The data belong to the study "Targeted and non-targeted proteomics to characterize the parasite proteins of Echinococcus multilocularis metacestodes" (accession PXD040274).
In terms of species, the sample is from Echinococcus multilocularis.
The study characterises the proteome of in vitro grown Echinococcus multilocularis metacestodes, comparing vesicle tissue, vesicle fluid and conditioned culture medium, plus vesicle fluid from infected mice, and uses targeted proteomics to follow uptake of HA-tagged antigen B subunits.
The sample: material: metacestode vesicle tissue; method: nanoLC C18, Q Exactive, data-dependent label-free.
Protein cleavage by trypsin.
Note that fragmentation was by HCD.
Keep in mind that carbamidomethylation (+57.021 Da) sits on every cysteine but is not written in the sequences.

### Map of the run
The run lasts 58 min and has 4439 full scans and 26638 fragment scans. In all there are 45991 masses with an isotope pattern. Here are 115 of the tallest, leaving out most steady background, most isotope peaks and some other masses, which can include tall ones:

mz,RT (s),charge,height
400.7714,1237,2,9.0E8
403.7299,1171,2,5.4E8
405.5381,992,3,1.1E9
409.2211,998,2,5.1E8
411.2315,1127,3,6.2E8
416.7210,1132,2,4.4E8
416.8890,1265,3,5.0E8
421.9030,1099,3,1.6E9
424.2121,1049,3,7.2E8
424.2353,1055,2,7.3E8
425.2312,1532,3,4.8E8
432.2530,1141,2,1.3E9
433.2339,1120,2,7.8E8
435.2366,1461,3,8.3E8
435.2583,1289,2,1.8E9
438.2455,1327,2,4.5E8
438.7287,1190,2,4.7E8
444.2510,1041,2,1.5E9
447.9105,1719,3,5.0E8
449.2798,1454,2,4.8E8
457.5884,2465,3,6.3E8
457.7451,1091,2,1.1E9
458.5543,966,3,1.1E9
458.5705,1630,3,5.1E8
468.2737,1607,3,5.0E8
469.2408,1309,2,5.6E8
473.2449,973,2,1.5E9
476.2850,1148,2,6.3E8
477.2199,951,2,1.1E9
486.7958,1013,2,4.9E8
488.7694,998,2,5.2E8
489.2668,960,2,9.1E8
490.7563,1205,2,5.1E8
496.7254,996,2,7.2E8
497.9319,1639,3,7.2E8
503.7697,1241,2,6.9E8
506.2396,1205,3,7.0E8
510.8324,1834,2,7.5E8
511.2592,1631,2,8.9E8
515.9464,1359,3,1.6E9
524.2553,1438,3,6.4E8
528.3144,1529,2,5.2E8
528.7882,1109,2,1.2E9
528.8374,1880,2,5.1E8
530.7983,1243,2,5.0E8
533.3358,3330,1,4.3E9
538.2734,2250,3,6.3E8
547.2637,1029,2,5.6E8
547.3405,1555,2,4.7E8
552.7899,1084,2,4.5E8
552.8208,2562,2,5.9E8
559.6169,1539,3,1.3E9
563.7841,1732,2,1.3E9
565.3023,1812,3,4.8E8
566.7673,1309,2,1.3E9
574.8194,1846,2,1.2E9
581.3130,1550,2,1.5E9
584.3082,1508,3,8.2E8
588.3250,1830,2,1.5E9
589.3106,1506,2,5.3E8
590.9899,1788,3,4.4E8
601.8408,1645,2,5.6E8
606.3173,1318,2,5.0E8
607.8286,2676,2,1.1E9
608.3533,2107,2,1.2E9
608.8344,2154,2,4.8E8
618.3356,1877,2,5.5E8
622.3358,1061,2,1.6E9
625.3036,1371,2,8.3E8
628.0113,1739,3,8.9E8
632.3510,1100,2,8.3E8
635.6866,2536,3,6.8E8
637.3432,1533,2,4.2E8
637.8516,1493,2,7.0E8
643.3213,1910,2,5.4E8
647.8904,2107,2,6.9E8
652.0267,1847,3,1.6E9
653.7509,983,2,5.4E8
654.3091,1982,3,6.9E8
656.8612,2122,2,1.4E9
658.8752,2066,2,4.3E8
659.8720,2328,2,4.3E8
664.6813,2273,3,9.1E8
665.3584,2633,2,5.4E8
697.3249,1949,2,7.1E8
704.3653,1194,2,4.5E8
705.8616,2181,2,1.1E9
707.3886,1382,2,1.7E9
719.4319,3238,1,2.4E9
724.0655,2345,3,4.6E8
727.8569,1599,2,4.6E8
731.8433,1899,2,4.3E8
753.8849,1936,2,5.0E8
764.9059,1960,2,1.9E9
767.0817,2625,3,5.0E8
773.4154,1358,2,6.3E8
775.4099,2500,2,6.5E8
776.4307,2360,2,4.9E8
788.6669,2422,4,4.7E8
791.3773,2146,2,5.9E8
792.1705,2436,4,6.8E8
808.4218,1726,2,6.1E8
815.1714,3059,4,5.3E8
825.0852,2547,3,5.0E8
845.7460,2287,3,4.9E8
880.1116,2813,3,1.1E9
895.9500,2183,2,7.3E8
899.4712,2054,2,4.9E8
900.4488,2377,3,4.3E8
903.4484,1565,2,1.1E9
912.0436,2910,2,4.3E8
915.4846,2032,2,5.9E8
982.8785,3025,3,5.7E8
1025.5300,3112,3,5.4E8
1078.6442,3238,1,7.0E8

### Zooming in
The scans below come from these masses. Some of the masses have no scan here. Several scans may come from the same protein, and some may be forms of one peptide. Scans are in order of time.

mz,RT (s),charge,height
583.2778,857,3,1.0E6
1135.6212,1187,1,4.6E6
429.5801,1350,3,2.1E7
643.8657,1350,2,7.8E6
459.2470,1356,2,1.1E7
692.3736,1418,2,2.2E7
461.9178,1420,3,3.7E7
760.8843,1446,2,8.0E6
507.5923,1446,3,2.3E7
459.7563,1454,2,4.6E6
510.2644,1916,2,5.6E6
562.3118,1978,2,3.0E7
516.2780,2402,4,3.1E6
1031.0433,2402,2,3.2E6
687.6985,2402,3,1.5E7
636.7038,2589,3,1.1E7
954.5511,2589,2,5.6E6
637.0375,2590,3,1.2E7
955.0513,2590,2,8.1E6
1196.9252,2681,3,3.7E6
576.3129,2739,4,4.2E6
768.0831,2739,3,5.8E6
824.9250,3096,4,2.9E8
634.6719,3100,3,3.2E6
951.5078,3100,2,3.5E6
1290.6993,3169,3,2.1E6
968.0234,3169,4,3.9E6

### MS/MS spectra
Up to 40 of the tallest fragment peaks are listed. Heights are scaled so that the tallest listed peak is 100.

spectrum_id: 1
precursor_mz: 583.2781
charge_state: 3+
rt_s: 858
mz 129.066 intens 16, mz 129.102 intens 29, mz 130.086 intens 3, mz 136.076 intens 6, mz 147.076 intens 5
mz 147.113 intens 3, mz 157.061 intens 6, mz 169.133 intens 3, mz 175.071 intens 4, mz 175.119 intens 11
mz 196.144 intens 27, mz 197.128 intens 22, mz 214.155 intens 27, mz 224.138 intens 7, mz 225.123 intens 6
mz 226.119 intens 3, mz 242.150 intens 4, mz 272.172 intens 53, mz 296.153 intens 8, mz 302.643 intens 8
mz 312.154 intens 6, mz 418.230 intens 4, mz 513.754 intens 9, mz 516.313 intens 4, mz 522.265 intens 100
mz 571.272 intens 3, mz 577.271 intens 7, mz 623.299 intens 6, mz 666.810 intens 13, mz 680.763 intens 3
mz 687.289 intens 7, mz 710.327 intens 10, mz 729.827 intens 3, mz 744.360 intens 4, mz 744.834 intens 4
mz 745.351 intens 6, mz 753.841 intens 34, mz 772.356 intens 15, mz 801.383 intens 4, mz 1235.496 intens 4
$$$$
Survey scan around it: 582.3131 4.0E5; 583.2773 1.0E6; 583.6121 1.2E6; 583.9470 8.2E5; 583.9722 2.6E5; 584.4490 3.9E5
Assignments:
m/z 175.119: y(1)
m/z 272.172: y(2)
m/z 522.265: y(9) 2+
m/z 623.299: y(11) 2+
m/z 666.810: y(12) 2+
m/z 710.327: y(13) 2+
m/z 753.841: y(14) 2+
m/z 242.150: b(2)
m/z 801.383: y(7)-NH3
m/z 513.754: y(9)-NH3 2+
m/z 744.834: y(14)-H2O 2+
m/z 224.138: b(2)-H2O
m/z 225.123: b(2)-NH3
m/z 312.154: b(3)-NH3
m/z 687.289: b(7)-H2O
m/z 729.827: b(14)-H2O 2+
m/z 214.155: a(2)
m/z 577.271: precursor-H2O 3+
m/z 147.076: SS-CO internal
m/z 157.061: SS-H2O internal
m/z 175.071: SS internal
m/z 226.119: PQ internal
Putative IDs:
1. QISSSSDPQSSSREPR | 90%
Source protein: Unc 112 protein (EmuJ_001122100, A0A068YFX4)

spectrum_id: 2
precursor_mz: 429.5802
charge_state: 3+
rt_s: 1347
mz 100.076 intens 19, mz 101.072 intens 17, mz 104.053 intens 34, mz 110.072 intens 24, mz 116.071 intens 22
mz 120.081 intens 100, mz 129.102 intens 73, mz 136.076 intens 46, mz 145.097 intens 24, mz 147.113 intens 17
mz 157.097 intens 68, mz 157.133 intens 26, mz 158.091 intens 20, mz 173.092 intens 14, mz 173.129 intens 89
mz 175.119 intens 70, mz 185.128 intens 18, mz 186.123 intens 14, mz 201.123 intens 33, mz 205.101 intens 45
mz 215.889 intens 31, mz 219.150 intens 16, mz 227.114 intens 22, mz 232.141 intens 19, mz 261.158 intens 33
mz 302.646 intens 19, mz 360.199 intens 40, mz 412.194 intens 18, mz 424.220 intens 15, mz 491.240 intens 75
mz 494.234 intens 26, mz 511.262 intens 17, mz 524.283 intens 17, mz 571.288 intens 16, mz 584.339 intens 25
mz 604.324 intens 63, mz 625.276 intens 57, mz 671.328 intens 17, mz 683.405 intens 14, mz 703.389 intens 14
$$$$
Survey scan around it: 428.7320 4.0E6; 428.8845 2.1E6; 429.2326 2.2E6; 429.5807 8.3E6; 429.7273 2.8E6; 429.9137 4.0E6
Assignments:
m/z 175.119: y(1)
m/z 232.141: y(2)
m/z 360.199: y(3)
m/z 491.240: y(4)
m/z 604.324: y(5)
m/z 703.389: y(6)
m/z 185.128: b(2)
m/z 584.339: b(6)
m/z 683.405: b(7)
m/z 158.091: y(1)-NH3
m/z 157.133: a(2)
m/z 101.072: imm. Q
m/z 104.053: imm. M
Putative IDs:
1. LAGKDVVLMQGR | 99%
Source protein: Purine nucleoside phosphorylase (A0A068Y2F6)

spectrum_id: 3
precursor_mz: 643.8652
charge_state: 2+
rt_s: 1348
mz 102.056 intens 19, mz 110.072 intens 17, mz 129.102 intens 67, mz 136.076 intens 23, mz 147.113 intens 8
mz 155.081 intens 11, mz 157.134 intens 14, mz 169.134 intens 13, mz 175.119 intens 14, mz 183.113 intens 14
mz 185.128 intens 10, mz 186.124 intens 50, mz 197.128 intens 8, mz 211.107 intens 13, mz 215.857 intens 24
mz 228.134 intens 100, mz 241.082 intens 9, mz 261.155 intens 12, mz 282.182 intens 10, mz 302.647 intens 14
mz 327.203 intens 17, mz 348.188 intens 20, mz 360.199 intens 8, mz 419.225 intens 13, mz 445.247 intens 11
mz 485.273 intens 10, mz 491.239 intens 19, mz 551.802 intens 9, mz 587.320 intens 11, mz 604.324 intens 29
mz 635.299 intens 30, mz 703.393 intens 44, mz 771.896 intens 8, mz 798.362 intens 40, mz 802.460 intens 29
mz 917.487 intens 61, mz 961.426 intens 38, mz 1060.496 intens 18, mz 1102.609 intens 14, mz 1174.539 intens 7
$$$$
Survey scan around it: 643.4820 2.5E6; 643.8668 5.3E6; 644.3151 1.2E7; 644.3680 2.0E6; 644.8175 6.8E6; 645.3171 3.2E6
Same neutral mass as scan 2, at another charge and at about the same time. The peaks in common include scan 2's b(2), y(1), y(3), y(4), y(5) and y(6).
Assignments:
m/z 175.119: y(1)
m/z 360.199: y(3)
m/z 491.239: y(4)
m/z 604.324: y(5)
m/z 703.393: y(6)
m/z 802.460: y(7)
m/z 917.487: y(8)
m/z 1102.609: y(10)
m/z 551.802: y(10) 2+
m/z 587.320: y(11) 2+
m/z 185.128: b(2)
m/z 485.273: b(5)
m/z 157.134: a(2)
Putative IDs:
1. LAGKDVVLMQGR | 99%
Source protein: Purine nucleoside phosphorylase (A0A068Y2F6)
Another precursor seems to contribute: INVYYSEASGGK (2+, m/z 644.31): y(1) 147.113, b(2) 228.134, y(3) 261.155, b(3) 327.203, y(4) 348.188, y(5) 419.225, y(7) 635.299, y(8) 798.362, y(9) 961.426, y(10) 1060.496, y(11) 1174.539

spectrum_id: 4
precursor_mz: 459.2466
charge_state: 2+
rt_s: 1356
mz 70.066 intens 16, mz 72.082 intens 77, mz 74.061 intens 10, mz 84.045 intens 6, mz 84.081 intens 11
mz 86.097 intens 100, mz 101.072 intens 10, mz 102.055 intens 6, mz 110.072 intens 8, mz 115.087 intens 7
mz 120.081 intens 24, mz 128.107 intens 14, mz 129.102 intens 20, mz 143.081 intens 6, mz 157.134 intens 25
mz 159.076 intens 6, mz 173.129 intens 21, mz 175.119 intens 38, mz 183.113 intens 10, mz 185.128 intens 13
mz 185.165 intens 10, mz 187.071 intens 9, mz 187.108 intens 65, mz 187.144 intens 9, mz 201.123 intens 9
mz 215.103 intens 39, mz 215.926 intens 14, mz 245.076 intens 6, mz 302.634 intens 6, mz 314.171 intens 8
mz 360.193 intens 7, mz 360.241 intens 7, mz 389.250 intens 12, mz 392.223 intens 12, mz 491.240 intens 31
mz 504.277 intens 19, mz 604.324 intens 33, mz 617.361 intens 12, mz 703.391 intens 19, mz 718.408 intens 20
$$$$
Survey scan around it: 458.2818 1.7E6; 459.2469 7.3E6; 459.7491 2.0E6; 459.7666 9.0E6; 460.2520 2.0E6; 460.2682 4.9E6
Compared with scan 3, the neutral mass is about 369.24 Da lighter. Shared peaks include that scan's y(1), y(4), y(5) and y(6).
Assignments:
m/z 175.119: y(1)
m/z 491.240: y(4)
m/z 604.324: y(5)
m/z 703.391: y(6)
m/z 215.103: b(2)
m/z 314.171: b(3)
m/z 187.108: a(2)
m/z 72.082: imm. V
m/z 84.045: imm. Q-NH3
m/z 86.097: imm. L/I
m/z 101.072: imm. Q
Putative IDs:
1. DVVLMQGR | 99%
Source protein: Purine nucleoside phosphorylase (A0A068Y2F6)

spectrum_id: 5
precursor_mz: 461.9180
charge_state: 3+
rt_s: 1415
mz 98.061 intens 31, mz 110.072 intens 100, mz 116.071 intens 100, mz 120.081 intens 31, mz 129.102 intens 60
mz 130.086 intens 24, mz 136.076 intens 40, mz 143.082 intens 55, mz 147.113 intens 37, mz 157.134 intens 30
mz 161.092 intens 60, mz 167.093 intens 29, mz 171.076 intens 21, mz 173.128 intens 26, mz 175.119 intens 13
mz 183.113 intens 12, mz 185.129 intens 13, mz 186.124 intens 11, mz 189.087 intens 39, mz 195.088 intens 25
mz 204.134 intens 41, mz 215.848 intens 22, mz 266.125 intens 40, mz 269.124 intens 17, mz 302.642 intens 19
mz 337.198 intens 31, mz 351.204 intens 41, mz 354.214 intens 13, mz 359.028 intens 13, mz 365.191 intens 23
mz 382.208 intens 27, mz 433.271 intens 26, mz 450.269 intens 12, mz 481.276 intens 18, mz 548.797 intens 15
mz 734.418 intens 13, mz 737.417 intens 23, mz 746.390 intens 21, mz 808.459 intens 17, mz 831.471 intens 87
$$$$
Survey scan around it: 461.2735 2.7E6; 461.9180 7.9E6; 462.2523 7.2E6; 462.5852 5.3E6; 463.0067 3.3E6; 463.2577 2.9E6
Assignments:
m/z 147.113: y(1)
m/z 204.134: y(2)
m/z 351.204: y(3)
m/z 450.269: y(4)
m/z 734.418: y(7)
m/z 831.471: y(8)
m/z 548.797: y(11) 2+
m/z 189.087: b(2)
m/z 129.102: y(1)-H2O
m/z 130.086: y(1)-NH3
m/z 186.124: y(2)-H2O
m/z 171.076: b(2)-H2O
m/z 161.092: a(2)
m/z 167.093: GH-CO internal
m/z 195.088: GH internal
m/z 266.125: AGH internal
m/z 269.124: PGN internal
m/z 365.191: VAGH internal
m/z 382.208: PGNL internal
m/z 481.276: PGNLV internal
m/z 110.072: imm. H
m/z 120.081: imm. F
Putative IDs:
1. STVAGHPGNLVFGK | 99%
Source protein: Purine nucleoside phosphorylase (A0A068Y2F6)

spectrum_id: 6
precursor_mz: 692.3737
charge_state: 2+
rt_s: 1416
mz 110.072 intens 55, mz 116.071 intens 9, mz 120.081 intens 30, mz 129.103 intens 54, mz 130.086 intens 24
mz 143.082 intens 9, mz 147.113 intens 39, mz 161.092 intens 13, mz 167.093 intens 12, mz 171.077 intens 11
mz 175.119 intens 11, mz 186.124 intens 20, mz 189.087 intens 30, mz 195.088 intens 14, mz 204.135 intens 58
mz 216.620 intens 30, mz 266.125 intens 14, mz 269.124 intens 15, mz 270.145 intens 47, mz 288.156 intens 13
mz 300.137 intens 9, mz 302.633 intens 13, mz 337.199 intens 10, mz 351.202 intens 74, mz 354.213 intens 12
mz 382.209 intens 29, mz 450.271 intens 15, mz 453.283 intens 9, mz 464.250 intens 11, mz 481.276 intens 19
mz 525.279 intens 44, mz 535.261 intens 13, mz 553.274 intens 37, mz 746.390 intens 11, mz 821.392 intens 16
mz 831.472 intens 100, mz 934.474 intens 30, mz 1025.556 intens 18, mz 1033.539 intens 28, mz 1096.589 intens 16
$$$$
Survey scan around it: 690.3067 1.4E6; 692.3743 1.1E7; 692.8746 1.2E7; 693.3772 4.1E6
Same neutral mass as scan 5, in a different charge state and at about the same time. Shared peaks include scan 5's b(2), y(1), y(2), y(3), y(4) and y(8).
Assignments:
m/z 147.113: y(1)
m/z 204.135: y(2)
m/z 351.202: y(3)
m/z 450.271: y(4)
m/z 831.472: y(8)
m/z 1025.556: y(10)
m/z 1096.589: y(11)
m/z 189.087: b(2)
m/z 288.156: b(3)
m/z 553.274: b(6)
m/z 821.392: b(9)
m/z 934.474: b(10)
m/z 1033.539: b(11)
m/z 129.103: y(1)-H2O
m/z 130.086: y(1)-NH3
m/z 186.124: y(2)-H2O
m/z 171.077: b(2)-H2O
m/z 270.145: b(3)-H2O
m/z 535.261: b(6)-H2O
m/z 161.092: a(2)
m/z 525.279: a(6)
m/z 167.093: GH-CO internal
m/z 195.088: GH internal
m/z 266.125: AGH internal
m/z 269.124: PGN internal
m/z 382.209: PGNL internal
m/z 481.276: PGNLV internal
m/z 110.072: imm. H
m/z 120.081: imm. F
Putative IDs:
1. STVAGHPGNLVFGK | 99%
Source protein: Purine nucleoside phosphorylase (A0A068Y2F6)

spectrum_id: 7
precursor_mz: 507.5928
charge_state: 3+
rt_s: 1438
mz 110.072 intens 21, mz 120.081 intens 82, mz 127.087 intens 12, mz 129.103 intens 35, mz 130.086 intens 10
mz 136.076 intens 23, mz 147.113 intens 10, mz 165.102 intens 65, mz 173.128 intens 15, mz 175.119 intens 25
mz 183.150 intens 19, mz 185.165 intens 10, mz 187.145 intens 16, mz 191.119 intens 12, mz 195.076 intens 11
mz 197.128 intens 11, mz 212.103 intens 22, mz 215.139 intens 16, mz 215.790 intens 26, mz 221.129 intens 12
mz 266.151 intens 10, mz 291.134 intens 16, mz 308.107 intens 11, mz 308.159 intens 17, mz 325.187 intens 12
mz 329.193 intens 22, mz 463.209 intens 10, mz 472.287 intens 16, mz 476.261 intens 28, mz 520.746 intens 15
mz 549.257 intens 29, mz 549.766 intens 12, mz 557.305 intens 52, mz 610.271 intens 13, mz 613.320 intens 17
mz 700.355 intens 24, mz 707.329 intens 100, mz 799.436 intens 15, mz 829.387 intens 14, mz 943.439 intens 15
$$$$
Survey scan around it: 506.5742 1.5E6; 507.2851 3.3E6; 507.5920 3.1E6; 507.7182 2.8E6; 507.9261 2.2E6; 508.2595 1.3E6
Assignments:
m/z 175.119: y(1)
m/z 329.193: y(3)
m/z 165.102: y(3) 2+
m/z 476.261: y(4)
m/z 613.320: y(5)
m/z 700.355: y(6)
m/z 829.387: y(7)
m/z 943.439: y(8)
m/z 520.746: y(9) 2+
m/z 549.257: y(10) 2+
m/z 212.103: b(2)
m/z 325.187: b(3)
m/z 195.076: b(2)-NH3
m/z 308.159: b(3)-NH3
m/z 110.072: imm. H
m/z 120.081: imm. F
Putative IDs:
1. NPLVGPNESHFGPR | 99%
Source protein: Purine nucleoside phosphorylase (A0A068Y2F6)

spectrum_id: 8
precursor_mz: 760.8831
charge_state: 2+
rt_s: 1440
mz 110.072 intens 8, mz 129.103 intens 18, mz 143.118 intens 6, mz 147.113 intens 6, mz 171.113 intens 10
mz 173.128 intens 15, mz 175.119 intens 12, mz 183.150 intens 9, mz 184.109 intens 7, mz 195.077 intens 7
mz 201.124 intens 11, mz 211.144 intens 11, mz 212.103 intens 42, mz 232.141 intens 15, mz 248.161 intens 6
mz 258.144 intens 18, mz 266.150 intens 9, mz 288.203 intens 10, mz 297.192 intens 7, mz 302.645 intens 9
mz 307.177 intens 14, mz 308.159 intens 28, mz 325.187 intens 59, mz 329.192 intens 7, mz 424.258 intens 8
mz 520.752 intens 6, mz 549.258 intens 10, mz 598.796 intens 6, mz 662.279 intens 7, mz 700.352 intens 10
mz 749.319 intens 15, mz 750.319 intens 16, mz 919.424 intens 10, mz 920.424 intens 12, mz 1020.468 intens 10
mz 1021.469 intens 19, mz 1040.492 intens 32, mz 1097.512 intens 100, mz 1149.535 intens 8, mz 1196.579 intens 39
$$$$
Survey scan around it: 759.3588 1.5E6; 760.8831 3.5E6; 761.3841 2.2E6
Same neutral mass as scan 7, at another charge and at about the same time. The peaks in common include scan 7's b(2), b(3), y(1), y(3), y(6), y(9) 2+ and y(10) 2+.
Assignments:
m/z 175.119: y(1)
m/z 329.192: y(3)
m/z 700.352: y(6)
m/z 1040.492: y(9)
m/z 520.752: y(9) 2+
m/z 1097.512: y(10)
m/z 549.258: y(10) 2+
m/z 1196.579: y(11)
m/z 598.796: y(11) 2+
m/z 212.103: b(2)
m/z 325.187: b(3)
m/z 424.258: b(4)
m/z 195.077: b(2)-NH3
m/z 307.177: b(3)-H2O
m/z 308.159: b(3)-NH3
m/z 184.109: a(2)
m/z 297.192: a(3)
m/z 183.150: PL-CO internal
m/z 211.144: PL internal
m/z 110.072: imm. H
Putative IDs:
1. NPLVGPNESHFGPR | 99%
Source protein: Purine nucleoside phosphorylase (A0A068Y2F6)

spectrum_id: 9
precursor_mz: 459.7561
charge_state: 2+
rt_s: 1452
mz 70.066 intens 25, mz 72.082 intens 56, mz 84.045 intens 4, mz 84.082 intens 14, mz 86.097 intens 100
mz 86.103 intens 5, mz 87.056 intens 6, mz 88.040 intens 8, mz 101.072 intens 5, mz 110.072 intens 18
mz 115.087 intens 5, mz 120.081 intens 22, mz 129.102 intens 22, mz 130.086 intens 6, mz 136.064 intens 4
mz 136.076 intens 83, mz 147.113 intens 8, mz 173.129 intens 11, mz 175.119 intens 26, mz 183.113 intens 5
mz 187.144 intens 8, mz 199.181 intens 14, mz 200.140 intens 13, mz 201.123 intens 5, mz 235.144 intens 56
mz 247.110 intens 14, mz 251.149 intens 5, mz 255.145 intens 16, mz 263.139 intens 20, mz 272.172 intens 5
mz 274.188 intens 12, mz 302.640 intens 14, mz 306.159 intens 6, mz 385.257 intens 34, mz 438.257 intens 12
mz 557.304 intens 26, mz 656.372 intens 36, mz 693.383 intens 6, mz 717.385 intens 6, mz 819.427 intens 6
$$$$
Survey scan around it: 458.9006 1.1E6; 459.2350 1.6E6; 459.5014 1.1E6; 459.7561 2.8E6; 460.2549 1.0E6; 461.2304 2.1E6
Assignments:
m/z 175.119: y(1)
m/z 272.172: y(2)
m/z 385.257: y(3)
m/z 557.304: y(5)
m/z 656.372: y(6)
m/z 263.139: b(2)
m/z 255.145: y(2)-NH3
m/z 235.144: a(2)
m/z 70.066: imm. P
m/z 72.082: imm. V
m/z 86.097: imm. L/I
m/z 88.040: imm. D
m/z 136.076: imm. Y
Putative IDs:
1. VYVGDLPR | 99%
Source protein: Arginine:serine rich splicing factor (EmuJ_000958600, A0A068YHV2)

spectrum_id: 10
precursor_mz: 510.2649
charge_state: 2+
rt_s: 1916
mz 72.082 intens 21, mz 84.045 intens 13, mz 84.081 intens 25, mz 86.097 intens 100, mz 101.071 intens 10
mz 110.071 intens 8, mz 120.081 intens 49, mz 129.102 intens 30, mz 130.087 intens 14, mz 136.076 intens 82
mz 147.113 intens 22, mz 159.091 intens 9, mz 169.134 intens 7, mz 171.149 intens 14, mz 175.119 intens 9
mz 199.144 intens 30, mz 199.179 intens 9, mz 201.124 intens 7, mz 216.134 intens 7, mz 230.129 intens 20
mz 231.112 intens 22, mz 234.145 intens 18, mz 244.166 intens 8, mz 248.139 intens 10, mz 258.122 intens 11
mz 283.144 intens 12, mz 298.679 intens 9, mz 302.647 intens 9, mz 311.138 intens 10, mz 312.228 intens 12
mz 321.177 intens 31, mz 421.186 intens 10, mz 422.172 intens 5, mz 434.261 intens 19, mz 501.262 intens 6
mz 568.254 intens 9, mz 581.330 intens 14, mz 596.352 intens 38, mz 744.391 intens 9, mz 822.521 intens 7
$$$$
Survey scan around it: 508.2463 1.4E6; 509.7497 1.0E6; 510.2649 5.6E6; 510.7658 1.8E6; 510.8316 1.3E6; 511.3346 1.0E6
Assignments:
m/z 147.113: y(1)
m/z 234.145: y(2)
m/z 321.177: y(3)
m/z 434.261: y(4)
m/z 581.330: y(5)
m/z 744.391: y(6)
m/z 129.102: y(1)-H2O
m/z 130.087: y(1)-NH3
m/z 216.134: y(2)-H2O
m/z 258.122: b(2)-H2O
m/z 421.186: b(3)-H2O
m/z 422.172: b(3)-NH3
m/z 568.254: b(4)-H2O
m/z 101.071: a(1)
m/z 248.139: a(2)
m/z 501.262: precursor-H2O 2+
m/z 201.124: LS internal
m/z 283.144: FY-CO internal
m/z 311.138: FY internal
m/z 84.045: imm. Q-NH3
m/z 84.081: imm. K-NH3
m/z 86.097: imm. L/I
m/z 120.081: imm. F
m/z 136.076: imm. Y
Putative IDs:
1. QFYFLSSK | 99%
Source protein: Large ribosomal subunit protein eL24 (EmuJ_000040000, A0A087VX14)

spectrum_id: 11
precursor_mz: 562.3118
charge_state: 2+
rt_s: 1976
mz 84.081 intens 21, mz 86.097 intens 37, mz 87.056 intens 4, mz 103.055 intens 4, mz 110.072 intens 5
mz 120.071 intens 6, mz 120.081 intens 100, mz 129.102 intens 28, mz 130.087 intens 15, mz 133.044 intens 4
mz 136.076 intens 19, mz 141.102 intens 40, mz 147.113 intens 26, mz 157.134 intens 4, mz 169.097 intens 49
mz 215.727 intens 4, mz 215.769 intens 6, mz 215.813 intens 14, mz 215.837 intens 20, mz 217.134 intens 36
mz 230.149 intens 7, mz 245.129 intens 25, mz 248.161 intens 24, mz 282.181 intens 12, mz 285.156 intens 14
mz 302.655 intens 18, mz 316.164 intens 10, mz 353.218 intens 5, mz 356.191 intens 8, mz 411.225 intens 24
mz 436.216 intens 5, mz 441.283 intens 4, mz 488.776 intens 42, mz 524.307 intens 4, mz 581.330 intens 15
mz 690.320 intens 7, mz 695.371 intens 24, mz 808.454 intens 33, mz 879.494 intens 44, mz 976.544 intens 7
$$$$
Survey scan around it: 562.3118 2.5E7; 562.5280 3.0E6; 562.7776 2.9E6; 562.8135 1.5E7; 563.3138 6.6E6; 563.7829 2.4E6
Assignments:
m/z 147.113: y(1)
m/z 248.161: y(2)
m/z 411.225: y(3)
m/z 524.307: y(4)
m/z 581.330: y(5)
m/z 695.371: y(6)
m/z 808.454: y(7)
m/z 879.494: y(8)
m/z 976.544: y(9)
m/z 488.776: y(9) 2+
m/z 245.129: b(2)
m/z 316.164: b(3)
m/z 129.102: y(1)-H2O
m/z 130.087: y(1)-NH3
m/z 230.149: y(2)-H2O
m/z 217.134: a(2)
m/z 141.102: PA-CO internal
m/z 169.097: PA internal
m/z 282.181: PAL internal
m/z 285.156: LNG internal
m/z 356.191: ALNG internal
m/z 84.081: imm. K-NH3
m/z 86.097: imm. L/I
m/z 87.056: imm. N
m/z 120.081: imm. F
m/z 136.076: imm. Y
Putative IDs:
1. FPALNGLYTK | 99%
Source protein: Purine nucleoside phosphorylase (A0A068Y2F6)

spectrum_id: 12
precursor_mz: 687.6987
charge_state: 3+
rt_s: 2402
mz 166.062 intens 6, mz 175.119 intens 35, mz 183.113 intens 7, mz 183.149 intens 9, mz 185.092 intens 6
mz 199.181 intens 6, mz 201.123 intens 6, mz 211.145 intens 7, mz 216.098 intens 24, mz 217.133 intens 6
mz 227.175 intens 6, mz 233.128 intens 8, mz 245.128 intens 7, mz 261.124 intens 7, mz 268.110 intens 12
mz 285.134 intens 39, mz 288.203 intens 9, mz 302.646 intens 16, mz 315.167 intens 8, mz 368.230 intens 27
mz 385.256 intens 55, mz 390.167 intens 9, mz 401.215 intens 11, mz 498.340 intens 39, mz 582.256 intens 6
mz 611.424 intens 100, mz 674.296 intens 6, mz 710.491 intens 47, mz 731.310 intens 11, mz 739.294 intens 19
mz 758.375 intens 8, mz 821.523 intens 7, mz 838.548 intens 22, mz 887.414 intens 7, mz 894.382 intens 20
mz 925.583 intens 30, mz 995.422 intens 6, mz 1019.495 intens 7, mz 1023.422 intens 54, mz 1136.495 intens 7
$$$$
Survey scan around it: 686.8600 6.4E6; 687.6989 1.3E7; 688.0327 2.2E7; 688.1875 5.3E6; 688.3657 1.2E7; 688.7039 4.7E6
Assignments:
m/z 175.119: y(1)
m/z 288.203: y(2)
m/z 385.256: y(3)
m/z 498.340: y(4)
m/z 611.424: y(5)
m/z 710.491: y(6)
m/z 838.548: y(7)
m/z 925.583: y(8)
m/z 285.134: b(2)
m/z 674.296: b(5)
m/z 731.310: b(6)
m/z 894.382: b(7)
m/z 1023.422: b(8)
m/z 1136.495: b(9)
m/z 368.230: y(3)-NH3
m/z 821.523: y(7)-NH3
m/z 995.422: a(8)
m/z 183.113: IS-H2O internal
m/z 183.149: IP-CO internal
m/z 199.181: II-CO internal
m/z 201.123: IS internal
m/z 211.145: IP internal
m/z 216.098: SQ internal
m/z 227.175: II internal
m/z 233.128: PY-CO internal
m/z 261.124: PY internal
m/z 315.167: SQV internal
m/z 390.167: PYE internal
m/z 739.294: PYEGYE internal
Putative IDs:
1. FHPYEGYEISQVIIPIR | 99%
Source protein: Purine nucleoside phosphorylase (A0A068Y2F6)

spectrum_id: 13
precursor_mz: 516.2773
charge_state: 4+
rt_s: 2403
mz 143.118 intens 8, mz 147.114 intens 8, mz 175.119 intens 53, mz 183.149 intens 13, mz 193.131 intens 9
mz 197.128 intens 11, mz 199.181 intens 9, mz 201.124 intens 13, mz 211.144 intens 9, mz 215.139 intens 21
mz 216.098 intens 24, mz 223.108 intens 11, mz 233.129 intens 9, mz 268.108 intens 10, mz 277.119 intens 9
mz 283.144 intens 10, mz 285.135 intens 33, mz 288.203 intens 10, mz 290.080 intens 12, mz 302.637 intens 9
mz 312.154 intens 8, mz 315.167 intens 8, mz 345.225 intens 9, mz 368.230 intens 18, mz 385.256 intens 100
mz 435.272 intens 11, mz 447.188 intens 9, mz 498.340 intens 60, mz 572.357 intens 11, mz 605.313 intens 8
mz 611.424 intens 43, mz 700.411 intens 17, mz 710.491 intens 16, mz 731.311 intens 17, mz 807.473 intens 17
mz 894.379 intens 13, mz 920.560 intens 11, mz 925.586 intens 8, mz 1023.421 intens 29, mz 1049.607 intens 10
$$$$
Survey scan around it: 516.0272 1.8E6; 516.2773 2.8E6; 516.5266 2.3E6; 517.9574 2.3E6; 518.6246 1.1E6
Assignments:
m/z 175.119: y(1)
m/z 288.203: y(2)
m/z 385.256: y(3)
m/z 193.131: y(3) 2+
m/z 498.340: y(4)
m/z 611.424: y(5)
m/z 710.491: y(6)
m/z 925.586: y(8)
m/z 285.135: b(2)
m/z 731.311: b(6)
m/z 894.379: b(7)
m/z 1023.421: b(8)
m/z 368.230: y(3)-NH3
m/z 183.149: IP-CO internal
m/z 201.124: IS internal
m/z 211.144: IP internal
m/z 216.098: SQ internal
m/z 315.167: SQV internal
m/z 447.188: PYEG internal
Putative IDs:
1. FHPYEGYEISQVIIPIR at M+1 | 99%
Source protein: Purine nucleoside phosphorylase (A0A068Y2F6)

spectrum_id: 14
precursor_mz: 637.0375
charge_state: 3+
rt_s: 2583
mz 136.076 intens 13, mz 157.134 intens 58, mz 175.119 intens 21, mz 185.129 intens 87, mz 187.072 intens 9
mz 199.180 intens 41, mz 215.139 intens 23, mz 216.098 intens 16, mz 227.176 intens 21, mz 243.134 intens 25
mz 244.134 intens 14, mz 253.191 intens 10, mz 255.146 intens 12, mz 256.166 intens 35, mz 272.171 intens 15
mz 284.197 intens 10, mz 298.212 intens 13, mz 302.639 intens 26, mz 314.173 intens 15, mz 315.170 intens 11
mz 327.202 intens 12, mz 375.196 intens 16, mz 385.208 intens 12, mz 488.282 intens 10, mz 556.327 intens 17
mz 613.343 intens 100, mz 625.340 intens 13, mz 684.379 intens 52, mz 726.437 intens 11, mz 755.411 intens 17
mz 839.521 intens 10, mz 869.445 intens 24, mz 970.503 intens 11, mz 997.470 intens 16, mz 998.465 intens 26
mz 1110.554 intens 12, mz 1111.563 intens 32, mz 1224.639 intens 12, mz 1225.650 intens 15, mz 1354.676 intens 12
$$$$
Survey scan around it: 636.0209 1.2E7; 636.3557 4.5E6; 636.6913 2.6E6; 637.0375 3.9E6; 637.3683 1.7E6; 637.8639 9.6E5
Assignments:
m/z 175.119: y(1)
m/z 272.171: y(2)
m/z 556.327: y(5)
m/z 613.343: y(6)
m/z 684.379: y(7)
m/z 755.411: y(8)
m/z 869.445: y(9)
m/z 970.503: y(10)
m/z 227.176: b(2)
m/z 284.197: b(3)
m/z 726.437: b(7)
m/z 839.521: b(8)
m/z 255.146: y(2)-NH3
m/z 199.180: a(2)
m/z 215.139: TL internal
m/z 216.098: TN internal
Putative IDs:
1. LLGVETLIVTNAAGGLNPR at M+1 | 99%
Source protein: Purine nucleoside phosphorylase (A0A068Y2F6)

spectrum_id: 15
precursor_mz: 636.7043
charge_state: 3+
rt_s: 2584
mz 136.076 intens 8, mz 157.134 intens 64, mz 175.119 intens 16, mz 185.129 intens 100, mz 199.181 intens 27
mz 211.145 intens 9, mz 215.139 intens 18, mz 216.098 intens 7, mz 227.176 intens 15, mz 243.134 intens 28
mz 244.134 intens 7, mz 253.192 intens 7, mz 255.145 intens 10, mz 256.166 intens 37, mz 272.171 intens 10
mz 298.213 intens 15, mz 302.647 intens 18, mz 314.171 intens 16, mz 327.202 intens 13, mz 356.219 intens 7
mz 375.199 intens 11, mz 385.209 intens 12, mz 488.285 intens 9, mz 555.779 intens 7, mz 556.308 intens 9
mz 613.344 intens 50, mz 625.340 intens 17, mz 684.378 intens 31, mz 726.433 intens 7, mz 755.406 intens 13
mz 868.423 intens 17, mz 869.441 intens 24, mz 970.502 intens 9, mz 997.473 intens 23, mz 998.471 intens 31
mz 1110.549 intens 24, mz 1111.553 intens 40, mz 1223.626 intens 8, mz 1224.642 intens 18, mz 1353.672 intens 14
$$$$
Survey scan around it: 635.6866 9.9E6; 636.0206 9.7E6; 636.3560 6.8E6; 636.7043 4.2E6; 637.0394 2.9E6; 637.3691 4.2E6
Assignments:
m/z 175.119: y(1)
m/z 272.171: y(2)
m/z 684.378: y(7)
m/z 755.406: y(8)
m/z 970.502: y(10)
m/z 227.176: b(2)
m/z 613.344: b(6)
m/z 726.433: b(7)
m/z 255.145: y(2)-NH3
m/z 199.181: a(2)
Putative IDs:
1. LLGVETLIVTNAAGGLNPR | 90%
Source protein: Purine nucleoside phosphorylase (A0A068Y2F6)
Another precursor seems to contribute: IALAALEILENEHLAER (3+, m/z 635.69): b(2) 185.129, b(3) 298.213, y(3) 375.199, y(5) 625.340, y(7) 868.423, y(8) 997.473, y(9) 1110.549, y(10) 1223.626

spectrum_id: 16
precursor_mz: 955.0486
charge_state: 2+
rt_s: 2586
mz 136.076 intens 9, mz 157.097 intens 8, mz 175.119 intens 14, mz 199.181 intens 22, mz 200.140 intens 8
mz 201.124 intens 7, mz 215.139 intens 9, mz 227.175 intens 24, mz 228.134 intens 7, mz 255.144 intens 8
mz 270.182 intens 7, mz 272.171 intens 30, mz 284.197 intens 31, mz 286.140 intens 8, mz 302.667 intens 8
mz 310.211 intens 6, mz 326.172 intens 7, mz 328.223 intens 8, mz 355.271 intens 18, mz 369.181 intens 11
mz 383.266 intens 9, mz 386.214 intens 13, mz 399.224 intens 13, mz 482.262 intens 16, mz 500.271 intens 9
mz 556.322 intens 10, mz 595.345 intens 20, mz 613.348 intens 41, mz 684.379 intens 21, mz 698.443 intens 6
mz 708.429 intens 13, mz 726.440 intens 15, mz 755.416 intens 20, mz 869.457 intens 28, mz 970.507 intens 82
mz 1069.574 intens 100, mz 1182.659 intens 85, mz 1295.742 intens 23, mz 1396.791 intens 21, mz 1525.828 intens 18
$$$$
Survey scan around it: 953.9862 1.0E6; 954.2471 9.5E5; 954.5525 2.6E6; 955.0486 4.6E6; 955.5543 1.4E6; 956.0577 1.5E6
Assignments:
m/z 175.119: y(1)
m/z 272.171: y(2)
m/z 386.214: y(3)
m/z 556.322: y(5)
m/z 684.379: y(7)
m/z 755.416: y(8)
m/z 869.457: y(9)
m/z 970.507: y(10)
m/z 1069.574: y(11)
m/z 1182.659: y(12)
m/z 1396.791: y(14)
m/z 1525.828: y(15)
m/z 227.175: b(2)
m/z 284.197: b(3)
m/z 383.266: b(4)
m/z 726.440: b(7)
m/z 255.144: y(2)-NH3
m/z 595.345: b(6)-H2O
m/z 708.429: b(7)-H2O
m/z 199.181: a(2)
m/z 355.271: a(4)
m/z 698.443: a(7)
m/z 157.097: GV internal
m/z 200.140: LN-CO internal
m/z 201.124: VT internal
m/z 215.139: TL internal
m/z 228.134: LN internal
m/z 270.182: LGV internal
m/z 286.140: GVE internal
m/z 310.211: TLI-H2O internal
m/z 328.223: TLI internal
m/z 399.224: LGVE internal
Putative IDs:
1. LLGVETLIVTNAAGGLNPR at M+1 | 99%
Source protein: Purine nucleoside phosphorylase (A0A068Y2F6)

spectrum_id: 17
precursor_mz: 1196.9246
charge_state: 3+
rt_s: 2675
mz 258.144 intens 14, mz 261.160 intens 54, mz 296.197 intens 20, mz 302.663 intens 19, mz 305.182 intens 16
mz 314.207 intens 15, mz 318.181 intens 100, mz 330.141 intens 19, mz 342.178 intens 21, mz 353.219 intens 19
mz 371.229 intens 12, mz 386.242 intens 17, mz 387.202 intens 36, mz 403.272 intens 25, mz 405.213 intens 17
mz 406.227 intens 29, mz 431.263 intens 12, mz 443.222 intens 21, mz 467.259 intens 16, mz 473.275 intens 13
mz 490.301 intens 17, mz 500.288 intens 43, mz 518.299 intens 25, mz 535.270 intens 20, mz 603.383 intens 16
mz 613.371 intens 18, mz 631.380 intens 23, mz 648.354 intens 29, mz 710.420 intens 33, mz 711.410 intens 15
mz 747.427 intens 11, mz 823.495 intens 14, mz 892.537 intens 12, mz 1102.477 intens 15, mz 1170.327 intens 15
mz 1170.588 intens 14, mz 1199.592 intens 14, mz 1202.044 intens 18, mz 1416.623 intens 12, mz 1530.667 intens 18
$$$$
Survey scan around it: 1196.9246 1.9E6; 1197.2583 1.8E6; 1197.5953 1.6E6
Assignments:
m/z 305.182: y(3)
m/z 406.227: y(4)
m/z 535.270: y(5)
m/z 648.354: y(6)
m/z 747.427: y(7)
m/z 1416.623: y(12)
m/z 1530.667: y(13)
m/z 1102.477: y(19) 2+
m/z 261.160: b(2)
m/z 318.181: b(3)
m/z 431.263: b(4)
m/z 518.299: b(5)
m/z 631.380: b(6)
m/z 500.288: b(5)-H2O
m/z 613.371: b(6)-H2O
m/z 403.272: a(4)
m/z 490.301: a(5)
m/z 603.383: a(6)
m/z 258.144: GIS internal
m/z 296.197: ISL-H2O internal
m/z 314.207: ISL internal
m/z 330.141: TNN internal
m/z 342.178: NNI internal
m/z 371.229: GISL internal
m/z 405.213: FGIS internal
m/z 443.222: ITNN internal
Putative IDs:
1. IFGISLITNNIVVDEDSQVNCNHEEVLETSAK at M+1 | 85%
2. other | 15%
Source protein: Purine nucleoside phosphorylase (A0A068Y2F6)

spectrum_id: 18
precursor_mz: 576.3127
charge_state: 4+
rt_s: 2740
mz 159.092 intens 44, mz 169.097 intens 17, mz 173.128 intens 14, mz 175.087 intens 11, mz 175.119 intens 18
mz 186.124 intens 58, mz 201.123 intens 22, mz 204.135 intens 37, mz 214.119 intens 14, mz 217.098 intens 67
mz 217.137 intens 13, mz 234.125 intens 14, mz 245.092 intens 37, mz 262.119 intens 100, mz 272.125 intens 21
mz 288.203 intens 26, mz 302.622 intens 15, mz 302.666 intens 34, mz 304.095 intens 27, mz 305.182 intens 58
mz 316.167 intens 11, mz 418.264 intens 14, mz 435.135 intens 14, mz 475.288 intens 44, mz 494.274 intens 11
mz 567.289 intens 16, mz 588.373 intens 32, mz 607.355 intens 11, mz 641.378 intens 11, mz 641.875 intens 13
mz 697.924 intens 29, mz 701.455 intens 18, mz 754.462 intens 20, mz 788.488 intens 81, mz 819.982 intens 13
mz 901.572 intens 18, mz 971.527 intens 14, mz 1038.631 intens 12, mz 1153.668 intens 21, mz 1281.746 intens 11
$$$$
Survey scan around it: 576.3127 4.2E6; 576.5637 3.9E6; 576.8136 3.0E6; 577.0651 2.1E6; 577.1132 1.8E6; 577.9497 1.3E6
Assignments:
m/z 204.135: y(2)
m/z 305.182: y(3)
m/z 418.264: y(4)
m/z 475.288: y(5)
m/z 588.373: y(6)
m/z 701.455: y(7)
m/z 788.488: y(8)
m/z 901.572: y(9)
m/z 1038.631: y(10)
m/z 1153.668: y(11)
m/z 1281.746: y(12)
m/z 641.378: y(12) 2+
m/z 697.924: y(13) 2+
m/z 754.462: y(14) 2+
m/z 819.982: y(15) 2+
m/z 971.527: y(18) 2+
m/z 262.119: b(2)
m/z 186.124: y(2)-H2O
m/z 201.123: y(4)-NH3 2+
m/z 245.092: b(2)-NH3
m/z 234.125: a(2)
m/z 214.119: NV internal
m/z 272.125: VGD internal
m/z 304.095: GDM internal
m/z 435.135: GDMM internal
m/z 494.274: IKDH internal
m/z 641.875: y(12) 2+ isotope
Putative IDs:
1. FNVGDMMIIKDHISLLGLTGK | 99%
Source protein: Purine nucleoside phosphorylase (A0A068Y2F6)

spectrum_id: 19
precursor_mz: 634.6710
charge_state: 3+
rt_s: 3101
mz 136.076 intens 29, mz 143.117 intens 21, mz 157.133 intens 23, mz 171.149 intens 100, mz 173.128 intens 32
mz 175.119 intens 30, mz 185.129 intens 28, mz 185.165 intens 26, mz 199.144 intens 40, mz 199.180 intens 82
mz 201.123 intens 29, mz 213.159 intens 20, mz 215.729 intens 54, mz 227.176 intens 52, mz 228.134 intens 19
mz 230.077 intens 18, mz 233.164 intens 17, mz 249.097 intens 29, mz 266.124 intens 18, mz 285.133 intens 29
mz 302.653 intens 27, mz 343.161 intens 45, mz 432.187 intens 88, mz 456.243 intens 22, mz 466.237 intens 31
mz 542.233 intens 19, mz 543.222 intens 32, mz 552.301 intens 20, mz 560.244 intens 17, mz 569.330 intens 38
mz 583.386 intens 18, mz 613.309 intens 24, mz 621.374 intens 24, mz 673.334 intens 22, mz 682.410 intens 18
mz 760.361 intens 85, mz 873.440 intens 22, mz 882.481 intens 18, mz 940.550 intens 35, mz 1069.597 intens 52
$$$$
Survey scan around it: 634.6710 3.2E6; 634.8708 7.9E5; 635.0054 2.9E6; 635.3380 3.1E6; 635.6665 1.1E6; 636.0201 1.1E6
Assignments:
m/z 432.187: y(3)
m/z 560.244: y(4)
m/z 673.334: y(5)
m/z 760.361: y(6)
m/z 873.440: y(7)
m/z 227.176: b(2)
m/z 569.330: b(5)
m/z 682.410: b(6)
m/z 882.481: b(8)
m/z 542.233: y(4)-H2O
m/z 543.222: y(4)-NH3
m/z 552.301: b(5)-NH3
m/z 199.180: a(2)
m/z 343.161: IDN internal
m/z 456.243: LIDN internal
m/z 466.237: SLQH internal
Putative IDs:
1. LLIDNLAEFLSLQHFE | 99%
Source protein: sn-1-specific diacylglycerol lipase ABHD11 (EmuJ_000708700, A0A068YBH7)

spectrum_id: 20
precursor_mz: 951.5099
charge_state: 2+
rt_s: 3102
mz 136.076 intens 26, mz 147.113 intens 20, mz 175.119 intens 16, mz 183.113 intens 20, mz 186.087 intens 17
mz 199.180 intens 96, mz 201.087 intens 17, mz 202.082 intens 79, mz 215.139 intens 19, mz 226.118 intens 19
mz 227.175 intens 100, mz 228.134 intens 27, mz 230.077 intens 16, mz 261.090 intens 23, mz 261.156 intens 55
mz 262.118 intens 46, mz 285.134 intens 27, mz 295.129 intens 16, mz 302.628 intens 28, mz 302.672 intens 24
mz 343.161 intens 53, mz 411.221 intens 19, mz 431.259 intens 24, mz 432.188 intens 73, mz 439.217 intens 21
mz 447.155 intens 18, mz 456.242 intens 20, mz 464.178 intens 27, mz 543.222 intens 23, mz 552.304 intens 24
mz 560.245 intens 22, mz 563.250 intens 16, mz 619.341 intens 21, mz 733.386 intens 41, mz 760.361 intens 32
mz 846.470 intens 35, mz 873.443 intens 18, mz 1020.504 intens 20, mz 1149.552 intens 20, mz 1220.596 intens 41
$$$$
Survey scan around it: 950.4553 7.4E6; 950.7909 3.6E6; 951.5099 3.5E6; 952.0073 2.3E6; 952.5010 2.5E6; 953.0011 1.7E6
Same neutral mass as scan 19, in a different charge state and at about the same time. Recurring here: that scan's b(2), y(3), y(4), y(6) and y(7).
Assignments:
m/z 295.129: y(2)
m/z 432.188: y(3)
m/z 560.245: y(4)
m/z 760.361: y(6)
m/z 873.443: y(7)
m/z 1020.504: y(8)
m/z 1149.552: y(9)
m/z 1220.596: y(10)
m/z 227.175: b(2)
m/z 543.222: y(4)-NH3
m/z 552.304: b(5)-NH3
m/z 199.180: a(2)
m/z 343.161: IDN internal
m/z 456.242: LIDN internal
Putative IDs:
1. LLIDNLAEFLSLQHFE | 90%
Source protein: sn-1-specific diacylglycerol lipase ABHD11 (EmuJ_000708700, A0A068YBH7)

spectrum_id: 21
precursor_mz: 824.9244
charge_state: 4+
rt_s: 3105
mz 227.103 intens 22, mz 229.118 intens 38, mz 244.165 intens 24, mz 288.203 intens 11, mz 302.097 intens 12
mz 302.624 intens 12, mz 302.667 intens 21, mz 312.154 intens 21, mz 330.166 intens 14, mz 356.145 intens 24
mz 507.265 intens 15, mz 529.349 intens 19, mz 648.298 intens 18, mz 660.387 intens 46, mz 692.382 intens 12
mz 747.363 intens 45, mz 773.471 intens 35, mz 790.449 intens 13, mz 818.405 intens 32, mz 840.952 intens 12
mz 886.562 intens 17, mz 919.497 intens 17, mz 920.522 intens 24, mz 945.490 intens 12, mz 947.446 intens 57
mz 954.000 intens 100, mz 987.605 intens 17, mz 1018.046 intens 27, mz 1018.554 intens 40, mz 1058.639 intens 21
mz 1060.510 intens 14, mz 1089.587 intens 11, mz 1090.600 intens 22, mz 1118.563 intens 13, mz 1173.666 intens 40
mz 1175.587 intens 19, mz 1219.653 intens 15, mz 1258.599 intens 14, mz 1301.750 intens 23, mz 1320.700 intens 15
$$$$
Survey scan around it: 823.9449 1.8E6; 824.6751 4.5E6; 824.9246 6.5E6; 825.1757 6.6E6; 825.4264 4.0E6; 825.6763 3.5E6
Assignments: no ion series assigned
Putative IDs: not identified

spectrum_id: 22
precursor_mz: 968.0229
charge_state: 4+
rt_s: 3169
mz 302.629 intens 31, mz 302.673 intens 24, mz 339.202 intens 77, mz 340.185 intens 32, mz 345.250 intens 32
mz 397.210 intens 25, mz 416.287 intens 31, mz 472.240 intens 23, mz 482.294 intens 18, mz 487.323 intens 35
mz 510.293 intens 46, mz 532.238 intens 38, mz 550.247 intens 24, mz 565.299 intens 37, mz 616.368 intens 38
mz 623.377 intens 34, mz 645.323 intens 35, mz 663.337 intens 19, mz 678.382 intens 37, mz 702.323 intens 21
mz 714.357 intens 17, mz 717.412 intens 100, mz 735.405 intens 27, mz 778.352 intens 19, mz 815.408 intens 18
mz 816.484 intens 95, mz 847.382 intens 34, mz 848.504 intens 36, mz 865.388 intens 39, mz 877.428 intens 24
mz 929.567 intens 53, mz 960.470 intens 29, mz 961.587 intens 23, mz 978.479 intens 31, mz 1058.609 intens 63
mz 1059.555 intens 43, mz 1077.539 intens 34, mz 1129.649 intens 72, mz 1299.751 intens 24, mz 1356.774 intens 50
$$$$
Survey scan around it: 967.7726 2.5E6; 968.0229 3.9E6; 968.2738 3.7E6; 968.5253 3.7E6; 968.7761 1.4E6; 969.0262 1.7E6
Assignments:
m/z 345.250: y(3)
m/z 416.287: y(4)
m/z 487.323: y(5)
m/z 616.368: y(6)
m/z 717.412: y(7)
m/z 816.484: y(8)
m/z 929.567: y(9)
m/z 1058.609: y(10)
m/z 1129.649: y(11)
m/z 1299.751: y(13)
m/z 1356.774: y(14)
m/z 550.247: b(5)
m/z 663.337: b(6)
m/z 865.388: b(8)
m/z 978.479: b(9)
m/z 1077.539: b(10)
m/z 532.238: b(5)-H2O
m/z 645.323: b(6)-H2O
m/z 847.382: b(8)-H2O
m/z 960.470: b(9)-H2O
m/z 339.202: PQL internal
m/z 340.185: LPE internal
m/z 397.210: PEIG internal
m/z 510.293: PEIGI internal
m/z 565.299: PQLPE internal
m/z 623.377: PEIGII internal
m/z 678.382: PQLPEI internal
Putative IDs:
1. SIADYLSDIVPQLPEIGIICGSGLGGLAELVTEAAVVK at M+1 | 90%
Source protein: Purine nucleoside phosphorylase (A0A068Y2F6)

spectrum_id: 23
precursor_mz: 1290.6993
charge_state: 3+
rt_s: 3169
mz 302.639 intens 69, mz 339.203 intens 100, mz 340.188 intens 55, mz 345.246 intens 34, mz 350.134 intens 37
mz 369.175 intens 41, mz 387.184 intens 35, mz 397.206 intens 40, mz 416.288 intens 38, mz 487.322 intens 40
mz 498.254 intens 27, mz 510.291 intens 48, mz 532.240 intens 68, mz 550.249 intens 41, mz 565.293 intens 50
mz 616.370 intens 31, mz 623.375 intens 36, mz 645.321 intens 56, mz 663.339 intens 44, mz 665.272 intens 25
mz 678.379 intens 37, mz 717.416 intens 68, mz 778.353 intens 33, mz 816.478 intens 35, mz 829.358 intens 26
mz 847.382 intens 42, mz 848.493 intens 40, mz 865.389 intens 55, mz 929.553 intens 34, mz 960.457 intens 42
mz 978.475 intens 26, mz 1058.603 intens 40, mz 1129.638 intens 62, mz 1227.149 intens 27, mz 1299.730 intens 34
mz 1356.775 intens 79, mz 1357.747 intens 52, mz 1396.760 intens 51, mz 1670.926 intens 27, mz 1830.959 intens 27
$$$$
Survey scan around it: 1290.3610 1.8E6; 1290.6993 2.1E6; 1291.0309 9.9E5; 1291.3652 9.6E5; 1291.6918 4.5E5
Assignments:
m/z 345.246: y(3)
m/z 416.288: y(4)
m/z 487.322: y(5)
m/z 616.370: y(6)
m/z 717.416: y(7)
m/z 816.478: y(8)
m/z 929.553: y(9)
m/z 1058.603: y(10)
m/z 1129.638: y(11)
m/z 1299.730: y(13)
m/z 1356.775: y(14)
m/z 1670.926: y(18)
m/z 1830.959: y(19)
m/z 1227.149: y(25) 2+
m/z 387.184: b(4)
m/z 550.249: b(5)
m/z 663.339: b(6)
m/z 865.389: b(8)
m/z 978.475: b(9)
m/z 369.175: b(4)-H2O
m/z 532.240: b(5)-H2O
m/z 645.321: b(6)-H2O
m/z 847.382: b(8)-H2O
m/z 960.457: b(9)-H2O
m/z 339.203: PQL internal
m/z 340.188: LPE internal
m/z 350.134: ADY internal
m/z 397.206: PEIG internal
m/z 510.291: PEIGI internal
m/z 565.293: PQLPE internal
m/z 623.375: PEIGII internal
m/z 678.379: PQLPEI internal
Putative IDs:
1. SIADYLSDIVPQLPEIGIICGSGLGGLAELVTEAAVVK at M+2 | 95%
Source protein: Purine nucleoside phosphorylase (A0A068Y2F6)

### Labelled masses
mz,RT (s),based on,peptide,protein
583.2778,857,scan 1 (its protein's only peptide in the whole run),QISSSSDPQSSSREPR,Unc 112 protein (A0A068YFX4) (rests on one peptide)
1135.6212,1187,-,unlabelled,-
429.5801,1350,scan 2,LAGKDVVLMQGR,Purine nucleoside phosphorylase (A0A068Y2F6)
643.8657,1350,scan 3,LAGKDVVLMQGR,Purine nucleoside phosphorylase (A0A068Y2F6)
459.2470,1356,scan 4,DVVLMQGR,Purine nucleoside phosphorylase (A0A068Y2F6)
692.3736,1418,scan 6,STVAGHPGNLVFGK,Purine nucleoside phosphorylase (A0A068Y2F6)
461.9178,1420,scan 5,STVAGHPGNLVFGK,Purine nucleoside phosphorylase (A0A068Y2F6)
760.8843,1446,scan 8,NPLVGPNESHFGPR,Purine nucleoside phosphorylase (A0A068Y2F6)
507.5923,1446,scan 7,NPLVGPNESHFGPR,Purine nucleoside phosphorylase (A0A068Y2F6)
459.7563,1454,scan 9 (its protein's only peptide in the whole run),VYVGDLPR,Arginine:serine rich splicing factor (A0A068YHV2) (rests on one peptide)
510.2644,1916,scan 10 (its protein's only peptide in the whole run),QFYFLSSK,Large ribosomal subunit protein eL24 (A0A087VX14) (rests on one peptide)
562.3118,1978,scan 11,FPALNGLYTK,Purine nucleoside phosphorylase (A0A068Y2F6)
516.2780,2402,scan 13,FHPYEGYEISQVIIPIR at M+1,Purine nucleoside phosphorylase (A0A068Y2F6)
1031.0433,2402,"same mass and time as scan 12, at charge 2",FHPYEGYEISQVIIPIR,Purine nucleoside phosphorylase (A0A068Y2F6)
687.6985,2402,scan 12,FHPYEGYEISQVIIPIR,Purine nucleoside phosphorylase (A0A068Y2F6)
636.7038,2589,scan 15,LLGVETLIVTNAAGGLNPR,Purine nucleoside phosphorylase (A0A068Y2F6)
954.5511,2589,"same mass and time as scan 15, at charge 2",LLGVETLIVTNAAGGLNPR,Purine nucleoside phosphorylase (A0A068Y2F6)
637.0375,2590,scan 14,LLGVETLIVTNAAGGLNPR at M+1,Purine nucleoside phosphorylase (A0A068Y2F6)
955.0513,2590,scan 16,LLGVETLIVTNAAGGLNPR at M+1,Purine nucleoside phosphorylase (A0A068Y2F6)
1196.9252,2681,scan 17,IFGISLITNNIVVDEDSQVNCNHEEVLETSAK at M+1,Purine nucleoside phosphorylase (A0A068Y2F6)
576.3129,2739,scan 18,FNVGDMMIIKDHISLLGLTGK,Purine nucleoside phosphorylase (A0A068Y2F6)
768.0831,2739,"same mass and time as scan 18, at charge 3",FNVGDMMIIKDHISLLGLTGK,Purine nucleoside phosphorylase (A0A068Y2F6)
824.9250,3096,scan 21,unlabelled,-
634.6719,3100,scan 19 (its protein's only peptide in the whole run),LLIDNLAEFLSLQHFE,sn-1-specific diacylglycerol lipase ABHD11 (A0A068YBH7) (rests on one peptide)
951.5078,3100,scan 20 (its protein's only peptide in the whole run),LLIDNLAEFLSLQHFE,sn-1-specific diacylglycerol lipase ABHD11 (A0A068YBH7) (rests on one peptide)
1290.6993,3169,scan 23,SIADYLSDIVPQLPEIGIICGSGLGGLAELVTEAAVVK at M+2,Purine nucleoside phosphorylase (A0A068Y2F6)
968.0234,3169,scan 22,SIADYLSDIVPQLPEIGIICGSGLGGLAELVTEAAVVK at M+1,Purine nucleoside phosphorylase (A0A068Y2F6)

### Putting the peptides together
- Scans 2, 3, 4, 5, 6, 7, 8, 11, 12, 13, 14, 15, 16, 17, 18, 22 and 23: 10 peptides of Purine nucleoside phosphorylase (A0A068Y2F6). These scans cover residues 9-46, 56-98, 102-165 and 232-263 of its 279 residues.